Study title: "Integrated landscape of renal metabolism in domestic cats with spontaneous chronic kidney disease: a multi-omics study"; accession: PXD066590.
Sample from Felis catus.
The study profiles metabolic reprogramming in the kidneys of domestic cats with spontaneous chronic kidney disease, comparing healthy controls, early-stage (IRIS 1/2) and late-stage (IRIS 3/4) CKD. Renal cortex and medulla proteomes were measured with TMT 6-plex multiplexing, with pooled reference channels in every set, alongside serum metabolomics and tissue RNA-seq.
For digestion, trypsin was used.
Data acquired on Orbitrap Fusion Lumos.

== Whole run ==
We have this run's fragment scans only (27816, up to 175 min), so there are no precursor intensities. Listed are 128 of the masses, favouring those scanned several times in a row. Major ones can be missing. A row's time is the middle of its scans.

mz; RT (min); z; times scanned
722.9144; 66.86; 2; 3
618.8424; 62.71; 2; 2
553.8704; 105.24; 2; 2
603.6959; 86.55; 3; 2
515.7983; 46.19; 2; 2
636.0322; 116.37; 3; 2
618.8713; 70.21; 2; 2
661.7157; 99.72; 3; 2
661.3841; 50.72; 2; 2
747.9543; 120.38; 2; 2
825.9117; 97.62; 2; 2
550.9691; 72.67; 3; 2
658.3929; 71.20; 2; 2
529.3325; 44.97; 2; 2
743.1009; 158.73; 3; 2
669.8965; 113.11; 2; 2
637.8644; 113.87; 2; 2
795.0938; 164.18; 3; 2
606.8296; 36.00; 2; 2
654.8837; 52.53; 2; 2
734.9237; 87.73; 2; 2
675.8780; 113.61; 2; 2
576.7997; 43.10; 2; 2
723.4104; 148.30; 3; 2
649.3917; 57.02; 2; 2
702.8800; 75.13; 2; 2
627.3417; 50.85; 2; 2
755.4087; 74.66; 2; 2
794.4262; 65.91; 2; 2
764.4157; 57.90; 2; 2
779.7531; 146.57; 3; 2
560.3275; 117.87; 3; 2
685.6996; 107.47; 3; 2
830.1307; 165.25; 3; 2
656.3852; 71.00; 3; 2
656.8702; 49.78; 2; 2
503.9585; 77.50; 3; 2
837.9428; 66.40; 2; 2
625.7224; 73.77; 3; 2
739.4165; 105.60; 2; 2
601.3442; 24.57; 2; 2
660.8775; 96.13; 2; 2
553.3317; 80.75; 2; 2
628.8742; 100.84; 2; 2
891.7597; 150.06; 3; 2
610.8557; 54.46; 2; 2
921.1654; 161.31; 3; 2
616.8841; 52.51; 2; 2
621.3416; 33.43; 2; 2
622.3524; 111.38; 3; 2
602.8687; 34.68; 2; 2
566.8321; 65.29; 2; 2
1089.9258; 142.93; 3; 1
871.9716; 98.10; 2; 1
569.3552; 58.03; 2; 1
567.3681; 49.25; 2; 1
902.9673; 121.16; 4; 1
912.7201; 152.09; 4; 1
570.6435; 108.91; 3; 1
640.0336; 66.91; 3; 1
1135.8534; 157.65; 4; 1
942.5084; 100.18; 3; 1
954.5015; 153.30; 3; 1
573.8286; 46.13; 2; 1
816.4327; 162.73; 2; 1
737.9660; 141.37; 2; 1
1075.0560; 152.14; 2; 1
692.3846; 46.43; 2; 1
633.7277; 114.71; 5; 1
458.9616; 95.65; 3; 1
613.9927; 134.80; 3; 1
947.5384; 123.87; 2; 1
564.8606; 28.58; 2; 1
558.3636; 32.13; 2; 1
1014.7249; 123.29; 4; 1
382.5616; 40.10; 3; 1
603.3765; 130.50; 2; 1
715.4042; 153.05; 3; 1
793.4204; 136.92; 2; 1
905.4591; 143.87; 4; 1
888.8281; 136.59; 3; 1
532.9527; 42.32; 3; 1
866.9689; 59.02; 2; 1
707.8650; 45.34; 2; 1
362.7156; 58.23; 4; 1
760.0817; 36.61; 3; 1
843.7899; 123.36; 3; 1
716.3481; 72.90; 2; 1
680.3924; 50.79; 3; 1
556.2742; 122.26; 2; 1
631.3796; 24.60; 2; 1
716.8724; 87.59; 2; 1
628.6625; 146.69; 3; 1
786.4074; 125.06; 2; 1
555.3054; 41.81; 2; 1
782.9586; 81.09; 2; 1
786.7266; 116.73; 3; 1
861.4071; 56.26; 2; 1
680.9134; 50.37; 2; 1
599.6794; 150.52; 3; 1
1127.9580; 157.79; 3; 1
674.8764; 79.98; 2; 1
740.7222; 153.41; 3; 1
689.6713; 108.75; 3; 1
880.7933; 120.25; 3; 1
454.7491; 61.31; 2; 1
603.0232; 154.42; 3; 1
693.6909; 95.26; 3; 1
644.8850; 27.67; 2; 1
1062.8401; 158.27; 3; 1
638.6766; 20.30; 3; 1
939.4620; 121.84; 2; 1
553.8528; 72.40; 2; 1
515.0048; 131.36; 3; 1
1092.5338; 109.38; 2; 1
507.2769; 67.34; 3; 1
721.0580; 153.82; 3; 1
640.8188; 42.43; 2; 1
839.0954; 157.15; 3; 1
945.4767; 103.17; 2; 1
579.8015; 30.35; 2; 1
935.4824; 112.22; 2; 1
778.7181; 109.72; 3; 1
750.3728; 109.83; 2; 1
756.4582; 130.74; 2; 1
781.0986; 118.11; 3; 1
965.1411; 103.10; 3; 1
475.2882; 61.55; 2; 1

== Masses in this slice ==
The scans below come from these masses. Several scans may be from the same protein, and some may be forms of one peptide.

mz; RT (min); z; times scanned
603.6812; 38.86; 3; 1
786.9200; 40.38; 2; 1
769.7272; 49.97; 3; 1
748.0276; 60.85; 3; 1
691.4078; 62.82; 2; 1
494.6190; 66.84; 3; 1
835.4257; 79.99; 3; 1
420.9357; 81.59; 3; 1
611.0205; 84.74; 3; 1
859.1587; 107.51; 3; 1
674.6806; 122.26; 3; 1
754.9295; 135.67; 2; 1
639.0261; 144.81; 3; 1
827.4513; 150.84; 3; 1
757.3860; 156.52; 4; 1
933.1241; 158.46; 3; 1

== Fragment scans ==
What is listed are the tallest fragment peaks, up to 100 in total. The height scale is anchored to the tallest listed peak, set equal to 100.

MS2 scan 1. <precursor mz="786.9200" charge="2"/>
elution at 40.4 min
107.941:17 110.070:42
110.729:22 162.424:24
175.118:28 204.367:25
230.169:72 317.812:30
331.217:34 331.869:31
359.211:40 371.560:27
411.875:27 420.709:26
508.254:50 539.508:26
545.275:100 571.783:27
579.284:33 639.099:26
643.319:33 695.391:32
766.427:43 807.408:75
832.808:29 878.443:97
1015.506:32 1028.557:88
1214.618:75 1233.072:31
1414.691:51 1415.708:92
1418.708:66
Interpreted peaks: {"175.118": "y1", "695.391": "y6", "766.427": "y7", "1028.557": "y9", "1214.618": "y11", "359.211": "b1", "545.275": "b3", "807.408": "b5", "878.443": "b6", "1015.506": "b7", "508.254": "b7 2+", "579.284": "b9 2+", "643.319": "b10 2+", "331.217": "a1", "110.070": "imm. H", "230.169": "intact tag"}
Top candidate: [+229.1629]-EADYVAHAAQLR
Estimated confidence: 0.99
From: Heme-binding protein 1 (HEBP1, A0ABI7ZAW6)

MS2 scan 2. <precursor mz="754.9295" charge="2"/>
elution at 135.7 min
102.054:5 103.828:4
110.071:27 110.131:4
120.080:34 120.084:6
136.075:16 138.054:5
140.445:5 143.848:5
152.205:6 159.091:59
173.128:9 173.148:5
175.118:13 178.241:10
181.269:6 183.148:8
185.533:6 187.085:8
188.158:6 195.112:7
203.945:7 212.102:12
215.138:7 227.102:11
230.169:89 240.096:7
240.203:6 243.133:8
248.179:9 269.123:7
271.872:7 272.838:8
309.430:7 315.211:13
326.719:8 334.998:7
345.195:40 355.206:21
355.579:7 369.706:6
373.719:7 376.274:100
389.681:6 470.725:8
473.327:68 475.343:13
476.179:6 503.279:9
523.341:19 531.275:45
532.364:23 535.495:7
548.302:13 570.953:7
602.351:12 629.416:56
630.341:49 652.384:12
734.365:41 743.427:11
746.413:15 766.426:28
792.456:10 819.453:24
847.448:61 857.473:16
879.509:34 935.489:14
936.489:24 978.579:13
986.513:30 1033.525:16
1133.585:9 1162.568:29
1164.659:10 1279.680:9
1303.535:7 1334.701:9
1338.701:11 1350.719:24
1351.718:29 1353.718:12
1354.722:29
Interpreted peaks: {"376.274": "y1", "523.341": "y2", "652.384": "y3", "766.426": "y4", "879.509": "y5", "978.579": "y6", "1164.659": "y7", "345.195": "b1", "531.275": "b2", "630.341": "b3", "743.427": "b4", "857.473": "b5", "986.513": "b6", "1133.585": "b7", "503.279": "a2", "602.351": "a3", "746.413": "precursor-NH3 2+", "102.054": "imm. E", "120.080": "imm. F", "159.091": "imm. W", "230.169": "intact tag"}
Top candidate: [+229.1629]-DWVLNEFK[+229.1629]
Estimated confidence: 0.99
From: Probable ATP-dependent RNA helicase DDX5 (DDX5, A0ABI7ZW51)
Another precursor seems to contribute: [+229.1629]-GFNEGLWEIENNPGVK[+229.1629], 3+, precursor 754.40. Ions: y2 475.343, y3 532.364, b3 548.302, y4 629.416, b5 734.365, b6 847.448, b7 1033.525, b8 1162.568

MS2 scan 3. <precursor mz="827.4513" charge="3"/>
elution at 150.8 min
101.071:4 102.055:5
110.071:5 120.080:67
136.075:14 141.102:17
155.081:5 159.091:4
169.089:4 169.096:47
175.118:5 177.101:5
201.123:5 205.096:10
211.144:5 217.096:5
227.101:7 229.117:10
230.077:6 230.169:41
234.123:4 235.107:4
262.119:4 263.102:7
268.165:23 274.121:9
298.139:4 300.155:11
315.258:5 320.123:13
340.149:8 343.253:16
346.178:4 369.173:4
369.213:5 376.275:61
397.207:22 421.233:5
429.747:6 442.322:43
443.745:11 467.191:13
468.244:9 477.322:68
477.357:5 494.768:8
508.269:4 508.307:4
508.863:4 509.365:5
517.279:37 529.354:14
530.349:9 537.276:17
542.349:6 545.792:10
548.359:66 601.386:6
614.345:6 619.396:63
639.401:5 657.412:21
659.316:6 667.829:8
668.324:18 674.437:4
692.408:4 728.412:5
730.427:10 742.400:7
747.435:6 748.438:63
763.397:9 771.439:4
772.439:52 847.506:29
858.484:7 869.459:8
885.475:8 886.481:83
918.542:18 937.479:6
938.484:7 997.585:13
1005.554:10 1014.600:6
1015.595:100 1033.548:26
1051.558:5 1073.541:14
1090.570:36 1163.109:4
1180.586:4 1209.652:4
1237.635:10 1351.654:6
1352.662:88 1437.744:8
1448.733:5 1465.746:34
Interpreted peaks: {"376.275": "y1", "477.322": "y2", "548.359": "y3", "619.396": "y4", "748.438": "y5", "847.506": "y6", "918.542": "y7", "1015.595": "y8", "508.307": "y8 2+", "343.253": "b1", "442.322": "b2", "529.354": "b3", "657.412": "b4", "772.439": "b5", "886.481": "b6", "1033.548": "b7", "1090.570": "b8", "1237.635": "b9", "1352.662": "b10", "1465.746": "b11", "530.349": "y3-H2O", "601.386": "y4-H2O", "730.427": "y5-H2O", "997.585": "y8-H2O", "639.401": "b4-H2O", "869.459": "b6-NH3", "1073.541": "b8-NH3", "1448.733": "b11-NH3", "315.258": "a1", "858.484": "a6", "1005.554": "a7", "141.102": "internal PA-CO", "169.096": "internal PA", "177.101": "internal FG-CO", "201.123": "internal DL-CO", "205.096": "internal FG", "211.144": "internal LP", "229.117": "internal DL", "230.077": "internal DN", "234.123": "internal NF-CO", "235.107": "internal FD-CO", "262.119": "internal NF", "263.102": "internal FD", "268.165": "internal PAV", "300.155": "internal AVE", "320.123": "internal GFD", "397.207": "internal DLPA", "467.191": "internal FGFD", "468.244": "internal PAVEA", "101.071": "imm. Q", "102.055": "imm. E", "120.080": "imm. F", "230.169": "intact tag"}
Top candidate: [+229.1629]-LVSQDNFGFDLPAVEAATK[+229.1629]
Estimated confidence: 0.99
From: Spectrin beta chain (SPTBN1, A0ABI7VRP5)

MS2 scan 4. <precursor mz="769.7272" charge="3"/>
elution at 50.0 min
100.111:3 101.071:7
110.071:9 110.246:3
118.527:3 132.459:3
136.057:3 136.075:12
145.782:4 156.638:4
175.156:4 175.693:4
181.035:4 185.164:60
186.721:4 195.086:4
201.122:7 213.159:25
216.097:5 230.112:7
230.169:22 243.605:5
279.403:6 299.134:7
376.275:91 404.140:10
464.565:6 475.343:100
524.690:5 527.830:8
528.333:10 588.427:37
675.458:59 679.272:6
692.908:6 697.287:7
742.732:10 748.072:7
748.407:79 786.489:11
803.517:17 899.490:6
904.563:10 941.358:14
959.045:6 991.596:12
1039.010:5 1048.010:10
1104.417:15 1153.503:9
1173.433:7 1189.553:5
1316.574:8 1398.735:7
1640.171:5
Interpreted peaks: {"376.275": "y1", "475.343": "y2", "588.427": "y3", "675.458": "y4", "803.517": "y5", "904.563": "y6", "991.596": "y7", "1398.735": "y10", "1048.010": "y17 2+", "213.159": "b2", "1153.503": "b11", "1316.574": "b12", "786.489": "y5-NH3", "1039.010": "y17-H2O 2+", "185.164": "a2", "195.086": "internal GH", "201.122": "internal SL", "216.097": "internal QS", "230.112": "internal TQ", "404.140": "internal SSND", "101.071": "imm. Q", "110.071": "imm. H", "136.075": "imm. Y", "230.169": "intact tag"}
Top candidate: IVSSNDVGHDEYSTQSLVK[+229.1629]
Estimated confidence: 0.99
From: Spectrin beta chain (SPTBN1, A0ABI7VRP5)

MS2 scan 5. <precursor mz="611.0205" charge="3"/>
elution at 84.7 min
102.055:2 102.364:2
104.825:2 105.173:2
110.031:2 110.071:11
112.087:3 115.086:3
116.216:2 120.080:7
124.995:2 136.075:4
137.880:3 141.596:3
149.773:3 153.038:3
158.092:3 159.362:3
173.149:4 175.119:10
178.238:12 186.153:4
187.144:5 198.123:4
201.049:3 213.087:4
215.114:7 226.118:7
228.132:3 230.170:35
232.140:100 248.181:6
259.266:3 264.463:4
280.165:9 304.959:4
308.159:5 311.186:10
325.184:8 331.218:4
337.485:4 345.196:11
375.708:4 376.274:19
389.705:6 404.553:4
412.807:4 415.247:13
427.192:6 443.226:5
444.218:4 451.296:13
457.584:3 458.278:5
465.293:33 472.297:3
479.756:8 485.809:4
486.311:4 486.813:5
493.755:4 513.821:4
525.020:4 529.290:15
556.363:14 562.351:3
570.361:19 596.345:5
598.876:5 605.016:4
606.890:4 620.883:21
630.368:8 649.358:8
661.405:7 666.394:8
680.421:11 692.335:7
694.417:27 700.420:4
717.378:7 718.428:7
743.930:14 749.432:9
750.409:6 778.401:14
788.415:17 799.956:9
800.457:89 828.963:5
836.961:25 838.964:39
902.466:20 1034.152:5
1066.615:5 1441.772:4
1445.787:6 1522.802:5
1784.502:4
Interpreted peaks: {"175.119": "y1", "232.140": "y2", "444.218": "y4", "472.297": "b2", "620.883": "b7 2+", "694.417": "b8 2+", "800.457": "b10 2+", "828.963": "b11 2+", "158.092": "y1-NH3", "215.114": "y2-NH3", "427.192": "y4-NH3", "331.218": "a1", "605.016": "precursor-H2O 3+", "102.055": "imm. E", "112.087": "imm. R-NH3", "120.080": "imm. F", "230.170": "intact tag"}
Top candidate: [+229.1629]-ELNK[+229.1629]PISFPDGR
Estimated confidence: 0.35
From: a variant or close relative of Cytochrome P450 family 4 subfamily A member 11 (CYP4A11, A0ABI7ZPL5), if the peptide is right

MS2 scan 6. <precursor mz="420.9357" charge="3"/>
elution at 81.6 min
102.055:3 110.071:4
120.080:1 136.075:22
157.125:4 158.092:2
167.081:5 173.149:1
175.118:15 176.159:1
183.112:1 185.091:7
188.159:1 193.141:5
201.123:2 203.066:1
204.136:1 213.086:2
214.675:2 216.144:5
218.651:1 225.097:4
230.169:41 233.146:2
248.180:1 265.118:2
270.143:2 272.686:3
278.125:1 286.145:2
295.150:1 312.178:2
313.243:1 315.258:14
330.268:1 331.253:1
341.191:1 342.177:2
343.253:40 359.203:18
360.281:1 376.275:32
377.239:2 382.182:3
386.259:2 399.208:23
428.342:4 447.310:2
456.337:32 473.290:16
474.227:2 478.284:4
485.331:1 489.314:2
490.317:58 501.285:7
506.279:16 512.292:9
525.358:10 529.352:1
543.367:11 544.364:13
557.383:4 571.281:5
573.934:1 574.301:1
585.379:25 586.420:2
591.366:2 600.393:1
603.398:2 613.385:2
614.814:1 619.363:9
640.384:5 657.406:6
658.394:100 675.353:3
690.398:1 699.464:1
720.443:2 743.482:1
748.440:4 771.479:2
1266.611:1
Interpreted peaks: {"376.275": "y1", "490.317": "y2", "603.398": "y3", "343.253": "b1", "456.337": "b2", "543.367": "b3", "658.394": "b4", "771.479": "b5", "473.290": "y2-NH3", "525.358": "b3-H2O", "640.384": "b4-H2O", "315.258": "a1", "428.342": "a2", "743.482": "a5", "183.112": "internal IS-H2O", "201.123": "internal IS", "203.066": "internal SD", "230.169": "intact tag"}
Top candidate: [+229.1629]-LISDINK[+229.1629]
Estimated confidence: 0.95
From: Spectrin beta chain (SPTBN1, A0ABI7VRP5)
Another precursor seems to contribute: [+229.1629]-ILEYISHR, 3+, precursor 420.58. Ions: y1 175.118, y2 312.178, y3 399.208, y4 512.292, b3 585.379, y5 675.353, b4 748.440

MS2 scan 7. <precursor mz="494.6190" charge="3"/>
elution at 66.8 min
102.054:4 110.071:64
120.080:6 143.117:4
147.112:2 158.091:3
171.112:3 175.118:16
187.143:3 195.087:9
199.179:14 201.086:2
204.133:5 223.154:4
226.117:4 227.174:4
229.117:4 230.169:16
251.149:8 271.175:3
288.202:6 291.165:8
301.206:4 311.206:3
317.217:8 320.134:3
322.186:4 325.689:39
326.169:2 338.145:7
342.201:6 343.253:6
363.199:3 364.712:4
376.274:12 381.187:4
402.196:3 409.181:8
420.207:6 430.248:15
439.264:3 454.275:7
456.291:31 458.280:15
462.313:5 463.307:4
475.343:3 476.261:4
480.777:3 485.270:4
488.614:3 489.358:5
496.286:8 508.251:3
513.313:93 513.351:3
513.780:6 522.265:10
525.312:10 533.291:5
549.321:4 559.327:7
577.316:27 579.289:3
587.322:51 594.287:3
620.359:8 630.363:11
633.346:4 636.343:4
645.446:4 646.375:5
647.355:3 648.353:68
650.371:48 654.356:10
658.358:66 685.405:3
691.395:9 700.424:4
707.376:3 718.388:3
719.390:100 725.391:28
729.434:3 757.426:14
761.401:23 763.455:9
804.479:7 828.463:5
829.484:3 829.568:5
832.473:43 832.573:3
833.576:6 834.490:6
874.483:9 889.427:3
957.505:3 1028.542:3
Interpreted peaks: {"175.118": "y1", "288.202": "y2", "456.291": "y4", "513.313": "y5", "650.371": "y6", "325.689": "y6 2+", "763.455": "y7", "834.490": "y8", "301.206": "b1", "430.248": "b2", "577.316": "b3", "648.353": "b4", "719.390": "b5", "832.473": "b6", "485.270": "b7 2+", "513.780": "b8 2+", "158.091": "y1-NH3", "271.175": "y2-NH3", "439.264": "y4-NH3", "496.286": "y5-NH3", "633.346": "y6-NH3", "476.261": "b7-H2O 2+", "549.321": "a3", "620.359": "a4", "691.395": "a5", "804.479": "a6", "488.614": "precursor-H2O 3+", "195.087": "internal HG", "223.154": "internal LH-CO", "226.117": "internal GPA", "251.149": "internal LH", "322.186": "internal ALH", "102.054": "imm. E", "110.071": "imm. H", "120.080": "imm. F", "230.169": "intact tag"}
Top candidate: [+229.1629]-AEFAALHGPALR
Estimated confidence: 0.99
From: Tubulin--tyrosine ligase-like protein 12 SET-like domain-containing protein (TTLL12, A0ABI7ZRJ5)

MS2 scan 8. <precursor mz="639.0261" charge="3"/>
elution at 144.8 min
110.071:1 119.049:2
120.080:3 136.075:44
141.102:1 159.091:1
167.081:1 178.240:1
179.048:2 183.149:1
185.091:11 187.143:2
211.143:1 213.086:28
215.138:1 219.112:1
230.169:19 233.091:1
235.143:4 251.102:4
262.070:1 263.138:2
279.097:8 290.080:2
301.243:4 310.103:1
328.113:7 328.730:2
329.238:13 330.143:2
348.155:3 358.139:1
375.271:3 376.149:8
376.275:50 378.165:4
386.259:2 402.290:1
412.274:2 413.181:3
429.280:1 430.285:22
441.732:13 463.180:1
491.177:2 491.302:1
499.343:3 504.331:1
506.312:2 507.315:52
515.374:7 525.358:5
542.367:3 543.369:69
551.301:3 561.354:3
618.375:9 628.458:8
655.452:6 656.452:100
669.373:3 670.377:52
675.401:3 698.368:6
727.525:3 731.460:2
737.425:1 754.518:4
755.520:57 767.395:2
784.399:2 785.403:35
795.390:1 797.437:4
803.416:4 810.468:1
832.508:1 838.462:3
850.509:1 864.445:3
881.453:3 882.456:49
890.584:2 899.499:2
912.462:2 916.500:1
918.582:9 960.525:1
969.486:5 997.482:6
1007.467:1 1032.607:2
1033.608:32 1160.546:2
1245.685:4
Interpreted peaks: {"376.275": "y1", "507.315": "y2", "670.377": "y3", "785.403": "y4", "882.456": "y5", "441.732": "y5 2+", "997.482": "y6", "1160.546": "y7", "329.238": "b1", "430.285": "b2", "543.369": "b3", "656.452": "b4", "755.520": "b5", "918.582": "b6", "1033.608": "b7", "1245.685": "b9", "767.395": "y4-H2O", "864.445": "y5-H2O", "412.274": "b2-H2O", "525.358": "b3-H2O", "301.243": "a1", "402.290": "a2", "515.374": "a3", "628.458": "a4", "727.525": "a5", "890.584": "a6", "185.091": "internal DP-CO", "187.143": "internal TL-CO", "213.086": "internal DP", "215.138": "internal TL", "235.143": "internal VY-CO", "251.102": "internal YD-CO", "263.138": "internal VY", "279.097": "internal YD", "328.113": "internal DPD", "376.149": "internal YDP", "378.165": "internal VYD", "491.177": "internal YDPD", "136.075": "imm. Y", "230.169": "intact tag"}
Top candidate: [+229.1629]-VTLIVYDPDYMK[+229.1629]
Estimated confidence: 0.99
From: Cytochrome P450 family 4 subfamily A member 11 (CYP4A11, A0ABI7ZPL5)

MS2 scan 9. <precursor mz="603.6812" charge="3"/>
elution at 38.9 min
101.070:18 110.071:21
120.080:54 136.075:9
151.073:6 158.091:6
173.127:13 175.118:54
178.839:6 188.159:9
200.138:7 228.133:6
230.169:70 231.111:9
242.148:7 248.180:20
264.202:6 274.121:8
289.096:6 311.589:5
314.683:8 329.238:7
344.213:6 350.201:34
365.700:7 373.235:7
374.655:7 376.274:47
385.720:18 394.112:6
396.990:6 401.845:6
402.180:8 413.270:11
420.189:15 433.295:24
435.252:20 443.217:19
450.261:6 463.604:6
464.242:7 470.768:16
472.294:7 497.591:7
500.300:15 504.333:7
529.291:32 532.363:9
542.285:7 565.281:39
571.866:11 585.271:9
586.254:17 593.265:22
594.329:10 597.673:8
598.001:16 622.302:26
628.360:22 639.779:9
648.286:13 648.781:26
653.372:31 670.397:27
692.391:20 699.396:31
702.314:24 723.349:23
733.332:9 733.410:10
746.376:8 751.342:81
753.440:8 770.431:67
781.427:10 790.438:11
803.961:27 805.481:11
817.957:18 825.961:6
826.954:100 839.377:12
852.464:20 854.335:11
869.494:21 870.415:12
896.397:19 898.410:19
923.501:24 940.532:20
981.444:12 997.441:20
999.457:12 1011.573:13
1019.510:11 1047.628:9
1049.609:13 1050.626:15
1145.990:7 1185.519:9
Interpreted peaks: {"175.118": "y1", "670.397": "y5", "435.252": "y7 2+", "470.768": "y8 2+", "733.410": "y14 2+", "344.213": "b1", "529.291": "b3", "628.360": "b4", "699.396": "b5", "770.431": "b6", "869.494": "b7", "940.532": "b8", "1011.573": "b9", "753.440": "b13 2+", "817.957": "b14 2+", "158.091": "y1-NH3", "653.372": "y5-NH3", "781.427": "y6-NH3", "852.464": "b7-NH3", "923.501": "b8-NH3", "597.673": "precursor-H2O 3+", "598.001": "precursor-NH3 3+", "242.148": "internal VAA", "101.070": "imm. Q", "230.169": "intact tag"}
Top candidate: [+229.1629]-NANVAAVAAQPLRER
Estimated confidence: 0.99
From: Apolipoprotein E (NOP53, A0ABI7Y5R7)

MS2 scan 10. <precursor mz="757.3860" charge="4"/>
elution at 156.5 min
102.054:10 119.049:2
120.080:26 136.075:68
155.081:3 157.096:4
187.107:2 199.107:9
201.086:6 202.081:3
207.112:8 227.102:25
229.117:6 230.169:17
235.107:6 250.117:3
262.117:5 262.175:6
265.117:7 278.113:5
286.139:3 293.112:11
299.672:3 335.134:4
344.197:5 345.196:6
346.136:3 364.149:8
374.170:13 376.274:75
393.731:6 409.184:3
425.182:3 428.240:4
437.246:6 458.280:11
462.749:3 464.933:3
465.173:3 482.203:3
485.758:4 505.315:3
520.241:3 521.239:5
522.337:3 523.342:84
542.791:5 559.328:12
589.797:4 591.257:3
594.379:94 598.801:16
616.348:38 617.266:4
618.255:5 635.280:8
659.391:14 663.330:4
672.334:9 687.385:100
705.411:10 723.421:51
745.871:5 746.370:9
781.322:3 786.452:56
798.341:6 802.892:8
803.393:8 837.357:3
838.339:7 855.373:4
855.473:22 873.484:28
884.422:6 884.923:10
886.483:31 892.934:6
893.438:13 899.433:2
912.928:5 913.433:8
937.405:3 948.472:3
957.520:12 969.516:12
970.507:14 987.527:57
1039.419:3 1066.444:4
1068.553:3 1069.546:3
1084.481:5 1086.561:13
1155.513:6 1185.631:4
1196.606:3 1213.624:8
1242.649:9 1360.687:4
Interpreted peaks: {"376.274": "y1", "523.342": "y2", "262.175": "y2 2+", "594.379": "y3", "723.421": "y4", "886.483": "y5", "957.520": "y6", "1086.561": "y7", "1185.631": "y8", "1242.649": "y9", "345.196": "b1", "458.280": "b2", "559.328": "b3", "616.348": "b4", "687.385": "b5", "786.452": "b6", "873.484": "b7", "987.527": "b8", "1213.624": "b10", "1360.687": "b11", "705.411": "y4-H2O", "1068.553": "y7-H2O", "1069.546": "y7-NH3", "855.473": "b7-H2O", "969.516": "b8-H2O", "970.507": "b8-NH3", "659.391": "a5", "157.096": "internal GV", "187.107": "internal VS", "199.107": "internal PE-CO", "201.086": "internal EA", "202.081": "internal SN", "207.112": "internal AY-CO", "227.102": "internal PE", "229.117": "internal VE", "235.107": "internal AY", "250.117": "internal NY-CO", "262.117": "internal FN", "265.117": "internal YE-CO", "278.113": "internal NY", "286.139": "internal GVE", "293.112": "internal YE", "335.134": "internal NYG", "346.136": "internal EAY-H2O", "364.149": "internal EAY", "374.170": "internal PEF", "409.184": "internal FFN", "425.182": "internal FNY", "482.203": "internal FNYG", "521.239": "internal PEFF", "635.280": "internal PEFFN", "798.341": "internal PEFFNY", "102.054": "imm. E", "120.080": "imm. F", "136.075": "imm. Y", "230.169": "intact tag"}
Top candidate: [+229.1629]-DITGAVSNPEFFNYGVEAYEAFK[+229.1629]
Estimated confidence: 0.99
From: N-ribosyldihydronicotinamide:quinone dehydrogenase 2 (NQO2, A0ABI7XSZ0)

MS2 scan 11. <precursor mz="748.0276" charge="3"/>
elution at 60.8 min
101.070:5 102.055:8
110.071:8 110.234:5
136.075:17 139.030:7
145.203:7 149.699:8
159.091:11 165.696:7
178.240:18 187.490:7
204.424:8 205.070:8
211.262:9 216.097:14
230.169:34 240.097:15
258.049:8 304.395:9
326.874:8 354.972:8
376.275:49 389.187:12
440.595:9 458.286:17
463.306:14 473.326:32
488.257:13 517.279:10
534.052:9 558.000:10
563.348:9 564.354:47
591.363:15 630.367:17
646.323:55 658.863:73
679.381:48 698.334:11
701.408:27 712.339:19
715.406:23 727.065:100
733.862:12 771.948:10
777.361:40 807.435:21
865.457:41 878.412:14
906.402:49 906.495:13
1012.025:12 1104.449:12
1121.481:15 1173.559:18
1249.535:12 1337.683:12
Interpreted peaks: {"376.275": "y1", "463.306": "y2", "564.354": "y3", "679.381": "y4", "865.457": "y5", "517.279": "b3", "646.323": "b4", "777.361": "b5", "906.402": "b6", "1121.481": "b8", "488.257": "y6-H2O 2+", "878.412": "a6", "101.070": "imm. Q", "102.055": "imm. E", "159.091": "imm. W", "230.169": "intact tag"}
Top candidate: [+229.1629]-ASEEMESQQQWDTSK[+229.1629]
Estimated confidence: 0.99
From: Spectrin beta chain (SPTBN1, A0ABI7VRP5)

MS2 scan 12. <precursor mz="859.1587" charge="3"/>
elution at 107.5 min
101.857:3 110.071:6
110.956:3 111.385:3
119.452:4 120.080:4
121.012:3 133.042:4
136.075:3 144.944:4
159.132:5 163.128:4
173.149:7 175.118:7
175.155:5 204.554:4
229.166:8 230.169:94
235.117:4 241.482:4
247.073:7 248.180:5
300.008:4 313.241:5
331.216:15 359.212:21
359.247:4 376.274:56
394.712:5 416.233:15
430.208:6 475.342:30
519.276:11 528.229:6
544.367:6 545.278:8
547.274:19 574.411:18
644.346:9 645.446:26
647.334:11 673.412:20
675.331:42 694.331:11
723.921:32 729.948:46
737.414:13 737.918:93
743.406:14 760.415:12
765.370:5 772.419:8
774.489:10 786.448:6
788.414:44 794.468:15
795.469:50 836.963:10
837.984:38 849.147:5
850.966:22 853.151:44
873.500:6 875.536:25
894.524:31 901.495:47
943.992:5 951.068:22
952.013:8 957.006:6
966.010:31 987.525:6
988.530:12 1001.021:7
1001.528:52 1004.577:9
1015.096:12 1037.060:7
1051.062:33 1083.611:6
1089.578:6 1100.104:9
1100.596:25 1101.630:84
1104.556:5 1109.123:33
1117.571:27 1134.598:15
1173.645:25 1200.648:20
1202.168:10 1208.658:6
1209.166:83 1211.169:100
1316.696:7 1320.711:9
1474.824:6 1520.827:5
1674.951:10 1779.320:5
Interpreted peaks: {"376.274": "y1", "475.342": "y2", "574.411": "y3", "645.446": "y4", "774.489": "y5", "875.536": "y6", "1004.577": "y7", "1101.630": "y8", "729.948": "y9 2+", "794.468": "y10 2+", "1674.951": "y11", "837.984": "y11 2+", "894.524": "y12 2+", "951.068": "y13 2+", "1015.096": "y14 2+", "1109.123": "y16 2+", "359.212": "b1", "416.233": "b2", "547.274": "b3", "675.331": "b4", "788.414": "b5", "901.495": "b6", "988.530": "b7", "1117.571": "b8", "1474.824": "b9", "737.918": "b9 2+", "786.448": "b10 2+", "850.966": "b11 2+", "966.010": "b13 2+", "1001.528": "b14 2+", "1051.062": "b15 2+", "1100.596": "b16 2+", "359.247": "y1-NH3", "1083.611": "y8-H2O", "957.006": "b13-H2O 2+", "331.216": "a1", "519.276": "a3", "647.334": "a4", "760.415": "a5", "873.500": "a6", "1089.578": "a8", "853.151": "precursor-H2O 3+", "430.208": "internal GMQL", "528.229": "internal PETEA", "230.169": "intact tag"}
Top candidate: [+229.1629]-EGMQLISEK[+229.1629]PETEAVVK[+229.1629]
Estimated confidence: 0.99
From: Spectrin beta chain (SPTBN1, A0ABI7VRP5)

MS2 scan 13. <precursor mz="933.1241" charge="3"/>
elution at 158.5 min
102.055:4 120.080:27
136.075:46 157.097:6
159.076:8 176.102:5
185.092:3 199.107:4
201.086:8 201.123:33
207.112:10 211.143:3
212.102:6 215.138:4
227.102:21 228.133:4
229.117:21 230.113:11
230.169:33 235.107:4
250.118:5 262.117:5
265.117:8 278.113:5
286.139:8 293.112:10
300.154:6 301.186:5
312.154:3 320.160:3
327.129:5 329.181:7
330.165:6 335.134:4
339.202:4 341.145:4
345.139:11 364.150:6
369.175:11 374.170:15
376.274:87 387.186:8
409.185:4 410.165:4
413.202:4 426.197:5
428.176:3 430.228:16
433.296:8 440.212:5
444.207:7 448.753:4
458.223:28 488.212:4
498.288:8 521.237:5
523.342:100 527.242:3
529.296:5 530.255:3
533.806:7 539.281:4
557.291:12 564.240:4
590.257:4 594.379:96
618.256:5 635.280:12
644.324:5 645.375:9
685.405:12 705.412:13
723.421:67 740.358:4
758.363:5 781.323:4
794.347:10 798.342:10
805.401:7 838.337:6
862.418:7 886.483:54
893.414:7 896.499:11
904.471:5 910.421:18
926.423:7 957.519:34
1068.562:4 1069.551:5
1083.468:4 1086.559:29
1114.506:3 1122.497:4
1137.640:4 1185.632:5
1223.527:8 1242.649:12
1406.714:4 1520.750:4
Against scan 10, the neutral mass is about 229.16 Da lighter. The peaks in common include scan 10's y2, y3, y4, y5, y6, y7, y8 and y9. Moved by the same mass: scan 10's b2 to 229.117, b3 to 330.165, b4 to 387.186, b5 to 458.223, b6 to 557.291.
Interpreted peaks: {"376.274": "y1", "523.342": "y2", "594.379": "y3", "723.421": "y4", "886.483": "y5", "957.519": "y6", "1086.559": "y7", "1185.632": "y8", "1242.649": "y9", "229.117": "b2", "330.165": "b3", "387.186": "b4", "458.223": "b5", "557.291": "b6", "644.324": "b7", "758.363": "b8", "705.412": "y4-H2O", "1068.562": "y7-H2O", "312.154": "b3-H2O", "369.175": "b4-H2O", "440.212": "b5-H2O", "539.281": "b6-H2O", "740.358": "b8-H2O", "1114.506": "b11-NH3", "201.123": "a2", "430.228": "a5", "529.296": "a6", "157.097": "internal GV", "159.076": "internal TG", "199.107": "internal PE-CO", "201.086": "internal EA", "207.112": "internal AY-CO", "212.102": "internal NP", "215.138": "internal IT", "227.102": "internal PE", "228.133": "internal GAV", "230.113": "internal TGA", "235.107": "internal AY", "250.118": "internal NY-CO", "262.117": "internal FN", "265.117": "internal YE-CO", "278.113": "internal NY", "286.139": "internal GVE", "293.112": "internal YE", "300.154": "internal VEA", "320.160": "internal YGV", "329.181": "internal TGAV", "335.134": "internal NYG", "341.145": "internal NPE", "364.150": "internal EAY", "374.170": "internal PEF", "409.185": "internal FFN", "428.176": "internal SNPE", "488.212": "internal NPEF", "521.237": "internal PEFF", "635.280": "internal PEFFN", "798.342": "internal PEFFNY", "102.055": "imm. E", "120.080": "imm. F", "136.075": "imm. Y", "230.169": "intact tag"}
Top candidate: DITGAVSNPEFFNYGVEAYEAFK[+229.1629]
Estimated confidence: 0.99
From: N-ribosyldihydronicotinamide:quinone dehydrogenase 2 (NQO2, A0ABI7XSZ0)

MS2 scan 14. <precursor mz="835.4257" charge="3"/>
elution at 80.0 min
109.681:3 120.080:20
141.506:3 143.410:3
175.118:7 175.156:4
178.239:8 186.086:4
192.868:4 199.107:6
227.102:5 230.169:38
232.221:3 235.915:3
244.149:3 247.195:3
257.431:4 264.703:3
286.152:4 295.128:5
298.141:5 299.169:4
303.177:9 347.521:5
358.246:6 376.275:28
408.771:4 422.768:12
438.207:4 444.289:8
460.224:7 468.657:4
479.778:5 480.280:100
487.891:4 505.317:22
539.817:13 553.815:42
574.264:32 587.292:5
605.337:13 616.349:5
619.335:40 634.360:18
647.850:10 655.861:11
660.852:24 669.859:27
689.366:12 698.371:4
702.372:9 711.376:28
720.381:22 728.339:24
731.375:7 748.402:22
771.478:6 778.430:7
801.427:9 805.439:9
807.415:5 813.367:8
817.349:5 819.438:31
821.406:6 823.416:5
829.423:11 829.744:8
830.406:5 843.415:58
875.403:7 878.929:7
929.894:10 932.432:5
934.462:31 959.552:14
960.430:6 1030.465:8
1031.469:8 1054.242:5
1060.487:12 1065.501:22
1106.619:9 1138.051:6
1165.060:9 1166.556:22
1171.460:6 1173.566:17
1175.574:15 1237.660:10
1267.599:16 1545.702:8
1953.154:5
Interpreted peaks: {"376.275": "y1", "505.317": "y2", "634.360": "y3", "748.402": "y4", "819.438": "y5", "934.462": "y6", "1065.501": "y7", "1166.556": "y8", "1267.599": "y9", "1545.702": "y11", "358.246": "b2 2+", "422.768": "b3 2+", "959.552": "b4", "480.280": "b4 2+", "1106.619": "b5", "553.815": "b5 2+", "1237.660": "b6", "619.335": "b6 2+", "669.859": "b7 2+", "720.381": "b8 2+", "843.415": "b10 2+", "878.929": "b11 2+", "616.349": "y3-H2O", "731.375": "y4-NH3", "801.427": "y5-H2O", "660.852": "b7-H2O 2+", "711.376": "b8-H2O 2+", "829.423": "precursor-H2O 3+", "829.744": "precursor-NH3 3+", "186.086": "internal AN", "120.080": "imm. F", "230.169": "intact tag"}
Top candidate: [+229.1629]-K[+229.1629]QEDFMTTMDANEEK[+229.1629]
Estimated confidence: 0.99
From: Spectrin beta chain (SPTBN1, A0ABI7VRP5)

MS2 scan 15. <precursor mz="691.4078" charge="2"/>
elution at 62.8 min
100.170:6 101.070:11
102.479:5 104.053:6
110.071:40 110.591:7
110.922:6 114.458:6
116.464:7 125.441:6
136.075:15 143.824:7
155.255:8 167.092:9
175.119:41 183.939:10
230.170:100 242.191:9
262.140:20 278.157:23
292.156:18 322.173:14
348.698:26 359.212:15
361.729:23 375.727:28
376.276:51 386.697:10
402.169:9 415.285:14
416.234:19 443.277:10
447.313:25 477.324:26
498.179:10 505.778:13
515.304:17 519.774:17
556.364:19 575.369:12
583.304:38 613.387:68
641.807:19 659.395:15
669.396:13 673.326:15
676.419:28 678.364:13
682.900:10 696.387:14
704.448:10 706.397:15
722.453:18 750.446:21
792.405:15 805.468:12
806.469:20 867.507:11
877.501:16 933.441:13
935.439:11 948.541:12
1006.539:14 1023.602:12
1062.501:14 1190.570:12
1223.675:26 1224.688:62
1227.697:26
Interpreted peaks: {"376.276": "y1", "477.324": "y2", "704.448": "y4", "867.507": "y5", "1023.602": "y7", "359.212": "b1", "416.234": "b2", "515.304": "b3", "678.364": "b4", "792.405": "b5", "1006.539": "b7", "682.900": "precursor-NH3 2+", "136.075": "imm. Y", "230.170": "intact tag"}
Top candidate: [+229.1629]-EGVYNLTK[+229.1629]
Estimated confidence: 0.99
From: Peroxisomal trans-2-enoyl-CoA reductase (PECR, A0ABI7YJL4)

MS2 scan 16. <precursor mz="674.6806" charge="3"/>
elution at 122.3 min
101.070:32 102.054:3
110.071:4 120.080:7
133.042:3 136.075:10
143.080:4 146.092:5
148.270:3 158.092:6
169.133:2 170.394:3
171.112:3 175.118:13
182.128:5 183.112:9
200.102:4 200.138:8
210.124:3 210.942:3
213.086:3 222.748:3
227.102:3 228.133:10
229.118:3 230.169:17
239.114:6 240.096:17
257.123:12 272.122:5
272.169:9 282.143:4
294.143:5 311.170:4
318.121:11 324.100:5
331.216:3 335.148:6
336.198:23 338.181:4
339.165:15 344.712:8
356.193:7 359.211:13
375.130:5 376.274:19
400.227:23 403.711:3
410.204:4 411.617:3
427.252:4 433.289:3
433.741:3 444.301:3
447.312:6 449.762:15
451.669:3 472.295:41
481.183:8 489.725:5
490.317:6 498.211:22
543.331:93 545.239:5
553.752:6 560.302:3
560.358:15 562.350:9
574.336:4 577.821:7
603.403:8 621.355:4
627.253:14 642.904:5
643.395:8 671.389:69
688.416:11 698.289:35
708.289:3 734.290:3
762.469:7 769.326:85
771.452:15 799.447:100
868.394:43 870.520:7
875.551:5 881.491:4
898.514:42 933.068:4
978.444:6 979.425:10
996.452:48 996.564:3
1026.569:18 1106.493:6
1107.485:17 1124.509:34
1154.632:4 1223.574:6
Interpreted peaks: {"175.118": "y1", "335.148": "y2", "498.211": "y3", "627.253": "y4", "698.289": "y5", "769.326": "y6", "868.394": "y7", "996.452": "y8", "1124.509": "y9", "1223.574": "y10", "359.211": "b1", "472.295": "b2", "543.331": "b3", "671.389": "b4", "799.447": "b5", "898.514": "b6", "1026.569": "b7", "1154.632": "b8", "158.092": "y1-NH3", "318.121": "y2-NH3", "481.183": "y3-NH3", "978.444": "y8-H2O", "979.425": "y8-NH3", "489.725": "y8-H2O 2+", "1106.493": "y9-H2O", "1107.485": "y9-NH3", "553.752": "y9-H2O 2+", "881.491": "b6-NH3", "331.216": "a1", "444.301": "a2", "643.395": "a4", "771.452": "a5", "870.520": "a6", "143.080": "internal AA", "171.112": "internal VA", "200.102": "internal AQ", "200.138": "internal QV-CO", "228.133": "internal QV", "257.123": "internal QQ", "272.122": "internal AAE", "324.100": "internal YC[+57.0215]", "356.193": "internal QQV", "101.070": "imm. Q", "102.054": "imm. E", "133.042": "imm. C(cam)", "136.075": "imm. Y", "230.169": "intact tag"}
Top candidate: [+229.1629]-ELAQQVQQVAAEYC[+57.0215]R
Estimated confidence: 0.99
From: Probable ATP-dependent RNA helicase DDX5 (DDX5, A0ABI7ZW51)

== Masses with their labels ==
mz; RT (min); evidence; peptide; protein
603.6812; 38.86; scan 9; [+229.1629]-NANVAAVAAQPLRER; NOP53
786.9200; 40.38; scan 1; [+229.1629]-EADYVAHAAQLR; HEBP1
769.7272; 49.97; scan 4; IVSSNDVGHDEYSTQSLVK[+229.1629]; SPTBN1
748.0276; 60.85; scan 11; [+229.1629]-ASEEMESQQQWDTSK[+229.1629]; SPTBN1
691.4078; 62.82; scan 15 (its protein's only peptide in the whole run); [+229.1629]-EGVYNLTK[+229.1629]; PECR (rests on one peptide)
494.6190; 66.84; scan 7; [+229.1629]-AEFAALHGPALR; TTLL12
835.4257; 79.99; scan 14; [+229.1629]-K[+229.1629]QEDFMTTMDANEEK[+229.1629]; SPTBN1
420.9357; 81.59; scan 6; [+229.1629]-LISDINK[+229.1629]; SPTBN1
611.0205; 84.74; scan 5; [+229.1629]-ELNK[+229.1629]PISFPDGR (only a guess); a variant or close relative of CYP4A11, if the peptide is right
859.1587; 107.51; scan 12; [+229.1629]-EGMQLISEK[+229.1629]PETEAVVK[+229.1629]; SPTBN1
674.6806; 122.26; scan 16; [+229.1629]-ELAQQVQQVAAEYC[+57.0215]R; DDX5
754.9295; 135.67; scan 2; [+229.1629]-DWVLNEFK[+229.1629]; DDX5
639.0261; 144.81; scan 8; [+229.1629]-VTLIVYDPDYMK[+229.1629]; CYP4A11
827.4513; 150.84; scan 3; [+229.1629]-LVSQDNFGFDLPAVEAATK[+229.1629]; SPTBN1
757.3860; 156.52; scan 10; [+229.1629]-DITGAVSNPEFFNYGVEAYEAFK[+229.1629]; NQO2
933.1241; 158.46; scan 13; DITGAVSNPEFFNYGVEAYEAFK[+229.1629]; NQO2

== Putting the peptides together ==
- Scans 2 and 16: 2 peptides of Probable ATP-dependent RNA helicase DDX5 (DDX5, A0ABI7ZW51). These scans cover residues 193-207 and 396-403 of its 629 residues.
- Scans 3, 4, 6, 11, 12 and 14: 6 peptides of Spectrin beta chain (SPTBN1, A0ABI7VRP5). These scans cover residues 375-381, 431-449, 753-771, 1197-1211, 1323-1339 and 2096-2110 of its 2351 residues.